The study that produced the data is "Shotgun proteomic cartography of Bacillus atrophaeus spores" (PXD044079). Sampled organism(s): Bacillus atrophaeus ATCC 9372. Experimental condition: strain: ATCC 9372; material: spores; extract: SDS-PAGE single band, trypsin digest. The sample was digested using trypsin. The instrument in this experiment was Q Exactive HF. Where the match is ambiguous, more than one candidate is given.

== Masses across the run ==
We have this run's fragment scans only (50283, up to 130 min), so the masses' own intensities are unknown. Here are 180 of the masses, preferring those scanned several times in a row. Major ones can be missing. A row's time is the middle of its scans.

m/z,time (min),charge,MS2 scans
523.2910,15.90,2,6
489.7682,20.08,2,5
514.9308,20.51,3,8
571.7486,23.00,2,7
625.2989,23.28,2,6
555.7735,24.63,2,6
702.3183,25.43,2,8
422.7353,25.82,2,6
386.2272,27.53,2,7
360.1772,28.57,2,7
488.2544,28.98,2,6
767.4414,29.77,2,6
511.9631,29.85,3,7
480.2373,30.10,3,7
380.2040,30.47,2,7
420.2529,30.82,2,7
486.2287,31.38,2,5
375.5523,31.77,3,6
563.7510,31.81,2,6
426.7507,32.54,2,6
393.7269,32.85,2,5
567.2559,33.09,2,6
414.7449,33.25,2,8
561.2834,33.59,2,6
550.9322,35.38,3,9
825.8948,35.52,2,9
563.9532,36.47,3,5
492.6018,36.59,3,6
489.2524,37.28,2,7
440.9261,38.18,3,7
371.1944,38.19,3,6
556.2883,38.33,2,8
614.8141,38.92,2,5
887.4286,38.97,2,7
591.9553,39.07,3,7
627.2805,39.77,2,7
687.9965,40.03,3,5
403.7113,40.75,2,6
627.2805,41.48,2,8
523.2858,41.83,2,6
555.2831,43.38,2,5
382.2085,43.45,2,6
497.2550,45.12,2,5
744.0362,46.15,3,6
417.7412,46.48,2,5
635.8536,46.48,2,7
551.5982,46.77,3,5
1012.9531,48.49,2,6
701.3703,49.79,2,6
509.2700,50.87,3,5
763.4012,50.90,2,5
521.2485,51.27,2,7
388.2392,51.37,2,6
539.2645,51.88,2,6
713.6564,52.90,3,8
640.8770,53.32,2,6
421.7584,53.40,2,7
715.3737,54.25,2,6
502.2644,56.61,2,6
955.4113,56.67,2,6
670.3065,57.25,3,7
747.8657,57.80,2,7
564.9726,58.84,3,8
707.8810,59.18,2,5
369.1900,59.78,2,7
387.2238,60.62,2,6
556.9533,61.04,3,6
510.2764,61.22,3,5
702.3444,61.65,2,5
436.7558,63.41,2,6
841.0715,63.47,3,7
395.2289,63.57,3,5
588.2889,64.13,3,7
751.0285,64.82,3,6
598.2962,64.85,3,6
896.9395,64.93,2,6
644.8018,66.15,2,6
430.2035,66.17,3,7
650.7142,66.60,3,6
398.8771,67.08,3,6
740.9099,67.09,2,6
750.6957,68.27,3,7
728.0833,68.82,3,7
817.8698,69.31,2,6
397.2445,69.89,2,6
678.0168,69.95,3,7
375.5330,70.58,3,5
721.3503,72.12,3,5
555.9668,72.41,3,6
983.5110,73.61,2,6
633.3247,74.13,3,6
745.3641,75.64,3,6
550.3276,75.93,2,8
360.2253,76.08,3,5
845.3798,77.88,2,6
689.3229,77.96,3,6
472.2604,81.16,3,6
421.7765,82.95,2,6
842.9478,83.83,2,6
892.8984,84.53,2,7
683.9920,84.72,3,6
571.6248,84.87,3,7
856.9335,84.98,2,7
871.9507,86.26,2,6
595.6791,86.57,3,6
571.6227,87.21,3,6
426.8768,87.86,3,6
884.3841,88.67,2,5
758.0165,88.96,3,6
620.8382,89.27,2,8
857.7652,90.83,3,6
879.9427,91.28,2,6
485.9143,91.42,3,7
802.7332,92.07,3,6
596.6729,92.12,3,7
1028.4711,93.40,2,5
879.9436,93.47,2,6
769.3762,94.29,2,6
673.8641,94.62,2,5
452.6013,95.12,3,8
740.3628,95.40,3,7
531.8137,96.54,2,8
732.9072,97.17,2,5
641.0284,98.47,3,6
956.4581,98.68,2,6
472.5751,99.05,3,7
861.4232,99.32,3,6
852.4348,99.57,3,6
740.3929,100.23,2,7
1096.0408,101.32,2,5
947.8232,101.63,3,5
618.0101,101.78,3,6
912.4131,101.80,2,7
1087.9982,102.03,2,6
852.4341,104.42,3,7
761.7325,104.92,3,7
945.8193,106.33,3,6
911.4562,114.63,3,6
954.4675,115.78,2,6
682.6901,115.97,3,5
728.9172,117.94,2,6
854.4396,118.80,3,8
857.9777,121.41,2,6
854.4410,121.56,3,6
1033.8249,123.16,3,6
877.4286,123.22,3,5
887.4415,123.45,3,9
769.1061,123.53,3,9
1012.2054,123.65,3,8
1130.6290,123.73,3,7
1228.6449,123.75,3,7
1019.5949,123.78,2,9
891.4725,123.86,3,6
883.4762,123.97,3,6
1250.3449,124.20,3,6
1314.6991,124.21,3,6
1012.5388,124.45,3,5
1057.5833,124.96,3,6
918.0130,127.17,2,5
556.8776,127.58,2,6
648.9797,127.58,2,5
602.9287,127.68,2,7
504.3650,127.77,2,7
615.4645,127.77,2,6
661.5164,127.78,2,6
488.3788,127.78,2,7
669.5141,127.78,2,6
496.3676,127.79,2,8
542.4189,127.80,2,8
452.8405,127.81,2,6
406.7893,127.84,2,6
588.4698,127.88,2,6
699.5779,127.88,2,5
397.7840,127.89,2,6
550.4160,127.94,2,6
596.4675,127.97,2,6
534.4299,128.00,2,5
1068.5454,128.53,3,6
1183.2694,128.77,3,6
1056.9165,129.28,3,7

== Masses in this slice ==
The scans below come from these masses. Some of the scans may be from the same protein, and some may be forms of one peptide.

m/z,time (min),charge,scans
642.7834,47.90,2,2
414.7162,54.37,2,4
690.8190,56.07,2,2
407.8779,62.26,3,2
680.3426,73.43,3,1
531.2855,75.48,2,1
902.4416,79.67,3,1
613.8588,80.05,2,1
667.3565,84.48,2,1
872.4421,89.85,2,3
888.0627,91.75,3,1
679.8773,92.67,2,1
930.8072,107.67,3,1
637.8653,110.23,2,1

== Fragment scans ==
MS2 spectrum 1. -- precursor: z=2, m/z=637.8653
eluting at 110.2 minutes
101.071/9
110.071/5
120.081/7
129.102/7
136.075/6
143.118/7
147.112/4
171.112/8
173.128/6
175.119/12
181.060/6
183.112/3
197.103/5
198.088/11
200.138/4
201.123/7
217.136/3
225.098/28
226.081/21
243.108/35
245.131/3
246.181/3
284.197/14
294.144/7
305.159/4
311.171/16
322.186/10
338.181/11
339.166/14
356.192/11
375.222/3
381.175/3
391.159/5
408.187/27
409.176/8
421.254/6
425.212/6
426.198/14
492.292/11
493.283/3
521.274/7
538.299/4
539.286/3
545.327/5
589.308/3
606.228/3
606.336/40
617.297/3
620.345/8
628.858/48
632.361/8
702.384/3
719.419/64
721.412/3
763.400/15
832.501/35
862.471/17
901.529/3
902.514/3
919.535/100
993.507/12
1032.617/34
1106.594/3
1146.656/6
Peak labels: y1 175.119, y2 322.186, y3 421.254, y4 492.292, y5 606.336, y6 719.419, y7 832.501, y8 919.535, y9 1032.617, y10 1146.656, b2 243.108, b3 356.192, y2-17 305.159, y5-17 589.308, y6-17 702.384, y8-18 901.529, y8-17 902.514, b2-18 225.098, b2-17 226.081, b3-18 338.181, b3-17 339.166, b4-18 425.212, b4-17 426.198, b5-18 538.299, b5-17 539.286, a1 101.071, p-18^2 628.858, internal-IS-28 173.128, internal-IS-18 183.112, internal-IS 201.123, imm. F 120.081
Putative peptide: QNISLLNAVFR
Reliability: very strong
Protein: Inner membrane protein YgaP-like transmembrane domain-containing protein (BATR1942_00805, A0ABN3Z5C4)
Probably co-isolated: GLLMVMSGIEVK, 2+, precursor 638.85. Ions: y1 147.112, b2 171.112, y2 246.181, b3 284.197, y3 375.222, y5 545.327, y6 632.361, y7 763.400, y8 862.471, y9 993.507, y10 1106.594

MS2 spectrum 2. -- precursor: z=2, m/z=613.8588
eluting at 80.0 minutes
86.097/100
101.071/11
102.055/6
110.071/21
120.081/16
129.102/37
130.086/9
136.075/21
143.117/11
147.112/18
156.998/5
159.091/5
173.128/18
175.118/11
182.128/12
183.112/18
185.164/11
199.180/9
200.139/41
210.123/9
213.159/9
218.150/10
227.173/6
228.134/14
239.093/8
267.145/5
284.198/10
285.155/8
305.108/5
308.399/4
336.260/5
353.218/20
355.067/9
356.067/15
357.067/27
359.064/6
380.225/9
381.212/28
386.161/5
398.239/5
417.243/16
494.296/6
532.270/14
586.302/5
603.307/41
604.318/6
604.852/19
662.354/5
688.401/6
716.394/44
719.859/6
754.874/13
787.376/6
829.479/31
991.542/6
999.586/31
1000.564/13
Peak labels: y1 147.112, y2 218.150, y4 417.243, y5 532.270, y6 603.307, y7 716.394, y8 829.479, y10 999.586, b2 228.134, b3 285.155, b4 398.239, y1-18 129.102, y1-17 130.086, b2-18 210.123, b3-18 267.145, b4-18 380.225, b4-17 381.212, b5-17 494.296, a1 101.071, a2 200.139, p-18^2 604.852, internal-LL-28 199.180, internal-LL 227.173, internal-GLL 284.198, imm. L/I 86.097
Putative peptide: QVGLLLADAQAK
Reliability: very strong
Protein: Signal transduction histidine-protein kinase/phosphatase DegS (BATR1942_15645, A0ABM5M1Q8)

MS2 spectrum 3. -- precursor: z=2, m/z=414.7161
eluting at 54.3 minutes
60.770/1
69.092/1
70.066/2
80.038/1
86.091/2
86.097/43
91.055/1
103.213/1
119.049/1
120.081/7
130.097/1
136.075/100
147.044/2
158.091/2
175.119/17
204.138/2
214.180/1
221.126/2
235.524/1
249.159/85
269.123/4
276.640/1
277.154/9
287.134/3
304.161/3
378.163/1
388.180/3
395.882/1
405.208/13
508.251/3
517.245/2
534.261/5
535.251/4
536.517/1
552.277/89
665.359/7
Peak labels: y6 665.359, b5 535.251, y2-17 277.154, b5-18 517.245, imm. F 120.081, imm. Y 136.075
Putative peptide: YGGEKFK
Reliability: very weak
Protein: DNA primase (dnaG, A0ABM5LZ76), if the peptide is right

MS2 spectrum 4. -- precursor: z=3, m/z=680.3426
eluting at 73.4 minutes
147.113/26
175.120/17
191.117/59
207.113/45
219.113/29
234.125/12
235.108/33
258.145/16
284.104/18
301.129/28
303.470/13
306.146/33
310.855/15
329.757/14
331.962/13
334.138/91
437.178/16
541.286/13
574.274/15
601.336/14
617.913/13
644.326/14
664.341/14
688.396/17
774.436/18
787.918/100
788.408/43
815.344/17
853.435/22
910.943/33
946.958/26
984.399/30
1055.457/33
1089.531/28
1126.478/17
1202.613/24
Peak labels: y1 147.113, y7 774.436, y10 1089.531, y11 1202.613, y14^2 787.918, y15^2 853.435, y16^2 910.943, b2 219.113, b3 334.138, b17^2 946.958, a2 191.117, a3 306.146, internal-PFKID 601.336
Putative peptide: FADMPFKIDEASGHAFKK
Reliability: strong
Protein: tRNA uridine(34) hydroxylase (trhO, A0ABN3ZL41)

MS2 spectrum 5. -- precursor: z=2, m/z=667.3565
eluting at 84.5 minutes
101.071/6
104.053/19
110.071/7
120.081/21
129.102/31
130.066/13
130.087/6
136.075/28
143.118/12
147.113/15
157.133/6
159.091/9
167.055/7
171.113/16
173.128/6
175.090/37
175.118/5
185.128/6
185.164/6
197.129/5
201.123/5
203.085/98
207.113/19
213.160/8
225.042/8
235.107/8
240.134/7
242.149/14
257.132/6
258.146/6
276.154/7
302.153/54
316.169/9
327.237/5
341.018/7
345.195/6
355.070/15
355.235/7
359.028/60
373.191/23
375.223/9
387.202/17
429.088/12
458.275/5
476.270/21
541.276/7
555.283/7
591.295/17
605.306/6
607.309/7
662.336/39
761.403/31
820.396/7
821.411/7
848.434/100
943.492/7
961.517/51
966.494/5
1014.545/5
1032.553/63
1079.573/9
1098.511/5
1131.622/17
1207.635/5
Peak labels: y1 147.113, y2 276.154, y3 375.223, y4 476.270, y5 591.295, y6 662.336, y7 761.403, y8 848.434, y9 961.517, y10 1032.553, y11 1131.622, b2 203.085, b3 302.153, b4 373.191, y1-18 129.102, y1-17 130.087, y2-18 258.146, y10-18 1014.545, a2 175.090, a4 345.195, internal-AV-28 143.118, internal-AL-28 157.133, internal-AV 171.113, internal-LS-28 173.128, internal-AL 185.128, internal-LS 201.123, internal-AVA 242.149, internal-AVAL 355.235, imm. M 104.053
Putative peptide: MAVALSVADTVEK
Reliability: very strong
Protein: Formate-dependent phosphoribosylglycinamide formyltransferase (purT, A0ABN3ZM55)

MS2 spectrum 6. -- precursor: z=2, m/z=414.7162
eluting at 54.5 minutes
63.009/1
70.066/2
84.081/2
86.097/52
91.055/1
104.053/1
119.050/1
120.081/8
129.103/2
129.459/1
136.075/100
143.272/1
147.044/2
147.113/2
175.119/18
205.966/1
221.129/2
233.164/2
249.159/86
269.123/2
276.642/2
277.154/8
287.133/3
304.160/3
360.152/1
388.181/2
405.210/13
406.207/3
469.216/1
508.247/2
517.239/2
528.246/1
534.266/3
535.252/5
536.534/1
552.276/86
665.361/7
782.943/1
Peak labels: y1 147.113, y6 665.361, b5 535.252, y1-18 129.103, y2-17 277.154, b5-18 517.239, p-17^2 406.207, imm. K-17 84.081, imm. F 120.081, imm. Y 136.075
Putative peptide: YGGEKFK
Reliability: weak
Protein: DNA primase (dnaG, A0ABM5LZ76), if the peptide is right

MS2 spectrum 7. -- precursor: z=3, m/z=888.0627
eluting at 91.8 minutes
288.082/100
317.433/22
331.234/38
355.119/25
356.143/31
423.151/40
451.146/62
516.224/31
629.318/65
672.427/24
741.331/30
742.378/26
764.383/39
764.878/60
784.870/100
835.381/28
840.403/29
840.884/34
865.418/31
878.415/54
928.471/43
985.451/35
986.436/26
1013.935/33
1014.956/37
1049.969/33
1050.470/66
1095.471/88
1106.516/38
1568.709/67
Peak labels: y13 1568.709, y13^2 784.870, y16^2 985.451, y17^2 1049.969, y18^2 1106.516, b3 288.082, b4 451.146, a4 423.151, y17^2 iso1 1050.470
Putative peptide: DGDYIESWQPHQMTEQQIEEAK
Reliability: weak
Protein: Formate-dependent phosphoribosylglycinamide formyltransferase (purT, A0ABN3ZM55), if the peptide is right

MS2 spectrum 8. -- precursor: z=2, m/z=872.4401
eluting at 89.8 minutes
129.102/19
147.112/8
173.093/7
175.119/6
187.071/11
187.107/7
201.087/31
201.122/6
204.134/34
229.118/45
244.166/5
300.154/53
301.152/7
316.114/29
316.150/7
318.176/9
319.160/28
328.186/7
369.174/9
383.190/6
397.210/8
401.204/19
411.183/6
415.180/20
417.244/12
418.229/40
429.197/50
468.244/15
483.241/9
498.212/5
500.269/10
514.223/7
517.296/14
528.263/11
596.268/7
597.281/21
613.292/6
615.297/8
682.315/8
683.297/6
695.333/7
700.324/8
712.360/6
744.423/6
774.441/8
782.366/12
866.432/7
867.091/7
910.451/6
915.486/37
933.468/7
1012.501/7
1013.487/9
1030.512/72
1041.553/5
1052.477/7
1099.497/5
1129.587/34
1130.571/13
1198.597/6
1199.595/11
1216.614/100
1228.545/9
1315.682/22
Peak labels: none made
Putative peptide: no peptide assigned

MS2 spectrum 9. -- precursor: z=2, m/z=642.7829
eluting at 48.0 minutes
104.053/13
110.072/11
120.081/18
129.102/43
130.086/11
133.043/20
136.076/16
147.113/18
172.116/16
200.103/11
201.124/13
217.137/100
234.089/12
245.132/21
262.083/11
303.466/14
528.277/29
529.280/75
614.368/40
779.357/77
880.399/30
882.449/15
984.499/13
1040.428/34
Peak labels: y1 147.113, y6 779.357, y7 880.399, y8 1040.428, b2 245.132, y1-18 129.102, y1-17 130.086, a2 217.137, internal-C[Carbamidomethyl]T-28 234.089, internal-C[Carbamidomethyl]T 262.083, imm. M 104.053, imm. C(cam) 133.043, imm. Y 136.076
Putative peptide: MIC[Carbamidomethyl]TPENEYK
Reliability: strong
Protein: tRNA uridine(34) hydroxylase (trhO, A0ABN3ZL41)

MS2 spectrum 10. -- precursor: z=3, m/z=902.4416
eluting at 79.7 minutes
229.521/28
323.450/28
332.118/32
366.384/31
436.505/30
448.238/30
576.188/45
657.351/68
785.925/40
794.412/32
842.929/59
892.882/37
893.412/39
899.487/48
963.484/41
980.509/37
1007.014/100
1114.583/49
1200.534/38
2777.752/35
Peak labels: y6 657.351, y7 794.412, y16^2 842.929, y19^2 1007.014, b3-18 332.118, b5-18 576.188
Putative peptide: EGYEDVSQLDGGIVTYGKHPEVQGK
Reliability: weak
Protein: tRNA uridine(34) hydroxylase (trhO, A0ABN3ZL41), if the peptide is right

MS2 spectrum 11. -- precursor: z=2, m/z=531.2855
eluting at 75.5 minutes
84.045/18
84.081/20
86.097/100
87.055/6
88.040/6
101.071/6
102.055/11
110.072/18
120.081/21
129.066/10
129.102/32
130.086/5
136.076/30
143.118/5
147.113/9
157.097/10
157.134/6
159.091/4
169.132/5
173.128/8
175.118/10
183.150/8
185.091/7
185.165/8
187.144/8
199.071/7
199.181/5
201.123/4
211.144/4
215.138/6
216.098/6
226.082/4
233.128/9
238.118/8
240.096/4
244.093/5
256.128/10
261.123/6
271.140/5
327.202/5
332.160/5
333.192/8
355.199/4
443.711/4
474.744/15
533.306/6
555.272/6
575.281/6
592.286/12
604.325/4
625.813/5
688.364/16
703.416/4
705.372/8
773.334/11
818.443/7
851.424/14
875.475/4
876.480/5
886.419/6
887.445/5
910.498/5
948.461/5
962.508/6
Peak labels: y1 175.118, y5 575.281, y6 688.364, y7 851.424, y8 948.461, y8^2 474.744, b2 211.144, b8 887.445, a2 183.150, imm. E-18 84.045, imm. L/I 86.097, imm. D 88.040, imm. E 102.055, imm. Y 136.076
Putative peptide: LPYLEDGVR
Reliability: very strong
Protein: Octanoyl-[GcvH]:protein N-octanoyltransferase (lipL, A0ABM5M2C9)

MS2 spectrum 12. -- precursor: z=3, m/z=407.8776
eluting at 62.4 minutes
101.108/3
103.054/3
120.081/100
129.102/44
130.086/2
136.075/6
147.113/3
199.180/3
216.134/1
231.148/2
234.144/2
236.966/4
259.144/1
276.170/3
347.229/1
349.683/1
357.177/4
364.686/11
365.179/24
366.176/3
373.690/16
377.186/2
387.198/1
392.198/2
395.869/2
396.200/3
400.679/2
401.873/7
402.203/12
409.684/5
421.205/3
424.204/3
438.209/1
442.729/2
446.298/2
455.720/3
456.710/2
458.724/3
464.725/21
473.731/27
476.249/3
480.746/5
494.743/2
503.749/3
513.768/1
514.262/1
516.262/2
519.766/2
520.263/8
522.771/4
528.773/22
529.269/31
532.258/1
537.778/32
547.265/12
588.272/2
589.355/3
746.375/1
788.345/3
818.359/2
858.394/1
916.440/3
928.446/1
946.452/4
Peak labels: none made
Putative peptide: none found

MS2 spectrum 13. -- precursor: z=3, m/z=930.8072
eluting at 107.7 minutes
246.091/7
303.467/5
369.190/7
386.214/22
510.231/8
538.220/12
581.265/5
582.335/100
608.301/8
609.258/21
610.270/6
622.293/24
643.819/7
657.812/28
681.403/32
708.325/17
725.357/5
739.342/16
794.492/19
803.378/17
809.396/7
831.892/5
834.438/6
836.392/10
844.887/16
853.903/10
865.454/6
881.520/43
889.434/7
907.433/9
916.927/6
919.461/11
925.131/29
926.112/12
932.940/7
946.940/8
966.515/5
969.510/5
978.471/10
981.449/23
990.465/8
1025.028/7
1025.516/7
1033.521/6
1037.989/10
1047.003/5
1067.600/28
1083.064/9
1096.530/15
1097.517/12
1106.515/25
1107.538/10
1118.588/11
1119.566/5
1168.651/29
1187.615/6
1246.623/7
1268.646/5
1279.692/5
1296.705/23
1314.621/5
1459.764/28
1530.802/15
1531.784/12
Peak labels: none made
Putative peptide: no peptide assigned

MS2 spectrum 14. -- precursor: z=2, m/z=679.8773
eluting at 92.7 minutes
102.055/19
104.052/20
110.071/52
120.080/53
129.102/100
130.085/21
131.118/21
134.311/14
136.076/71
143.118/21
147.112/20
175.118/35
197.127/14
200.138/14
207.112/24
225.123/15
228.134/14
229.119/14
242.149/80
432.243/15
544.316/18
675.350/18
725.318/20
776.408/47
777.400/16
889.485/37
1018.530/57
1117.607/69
Peak labels: y1 175.118, y4 544.316, y5 675.350, y6 776.408, y7 889.485, y8 1018.530, y9 1117.607, b2 242.149, b2-17 225.123, internal-QV-28 200.138, internal-QV 228.134, internal-VE 229.119, imm. E 102.055, imm. M 104.052
Putative peptide: LQVELTMIQQR
Reliability: very strong
Protein: Signal transduction histidine-protein kinase/phosphatase DegS (BATR1942_15645, A0ABM5M1Q8)

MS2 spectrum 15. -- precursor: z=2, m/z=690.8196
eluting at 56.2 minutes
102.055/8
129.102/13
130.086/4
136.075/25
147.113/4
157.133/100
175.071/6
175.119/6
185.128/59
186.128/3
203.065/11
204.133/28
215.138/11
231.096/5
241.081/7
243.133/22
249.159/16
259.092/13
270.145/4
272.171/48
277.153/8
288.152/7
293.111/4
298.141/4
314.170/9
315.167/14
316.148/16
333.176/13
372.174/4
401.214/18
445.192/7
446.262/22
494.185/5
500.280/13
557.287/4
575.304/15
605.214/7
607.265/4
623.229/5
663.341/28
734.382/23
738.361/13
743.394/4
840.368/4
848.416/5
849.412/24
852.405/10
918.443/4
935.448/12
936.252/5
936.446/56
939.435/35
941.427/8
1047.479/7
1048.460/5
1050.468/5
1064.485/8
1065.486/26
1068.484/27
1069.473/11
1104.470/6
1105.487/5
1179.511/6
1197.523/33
Peak labels: y1 147.113, y2 204.133, y7 840.368, y8 941.427, y9 1104.470, b2 277.153, y1-18 129.102, y1-17 130.086, a2 249.159, imm. E 102.055, imm. Y 136.075
Putative peptide: YLYTTEEYNGK
Reliability: strong
Protein: Signal transduction histidine-protein kinase/phosphatase DegS (BATR1942_15645, A0ABM5M1Q8)
Probably co-isolated: SDIESNAYVEPR, 2+, precursor 690.33. Ions: y1 175.119, b2 203.065, y2 272.171, b3 316.148, y3 401.214, b4 445.192, y4 500.280, y5 663.341, y6 734.382, y8 935.448

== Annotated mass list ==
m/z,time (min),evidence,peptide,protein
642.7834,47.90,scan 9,MIC[Carbamidomethyl]TPENEYK,trhO
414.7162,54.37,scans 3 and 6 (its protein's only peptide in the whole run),YGGEKFK (only a guess),"dnaG, if the peptide is right (rests on one peptide)"
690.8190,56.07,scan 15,YLYTTEEYNGK,Signal transduction histidine-protein kinase/phosphatase DegS (A0ABM5M1Q8)
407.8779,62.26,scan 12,unknown,-
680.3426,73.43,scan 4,FADMPFKIDEASGHAFKK,trhO
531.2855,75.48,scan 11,LPYLEDGVR,lipL
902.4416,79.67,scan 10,EGYEDVSQLDGGIVTYGKHPEVQGK (uncertain),"trhO, if the peptide is right"
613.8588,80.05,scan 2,QVGLLLADAQAK,Signal transduction histidine-protein kinase/phosphatase DegS (A0ABM5M1Q8)
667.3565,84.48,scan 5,MAVALSVADTVEK,purT
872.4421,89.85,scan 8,unknown,-
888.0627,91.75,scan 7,DGDYIESWQPHQMTEQQIEEAK (uncertain),"purT, if the peptide is right"
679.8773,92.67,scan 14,LQVELTMIQQR,Signal transduction histidine-protein kinase/phosphatase DegS (A0ABM5M1Q8)
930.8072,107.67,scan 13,unknown,-
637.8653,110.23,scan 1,QNISLLNAVFR,Inner membrane protein YgaP-like transmembrane domain-containing protein (A0ABN3Z5C4)

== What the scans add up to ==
- Scans 2, 14 and 15: 3 peptides of Signal transduction histidine-protein kinase/phosphatase DegS (BATR1942_15645, A0ABM5M1Q8). These scans cover residues 100-110, 155-166 and 260-270 of its 387 residues.
- Scans 4 and 9: 2 peptides of tRNA uridine(34) hydroxylase (trhO, A0ABN3ZL41). These scans cover residues 70-87 and 269-278 of its 322 residues. Scan 10 may belong here too.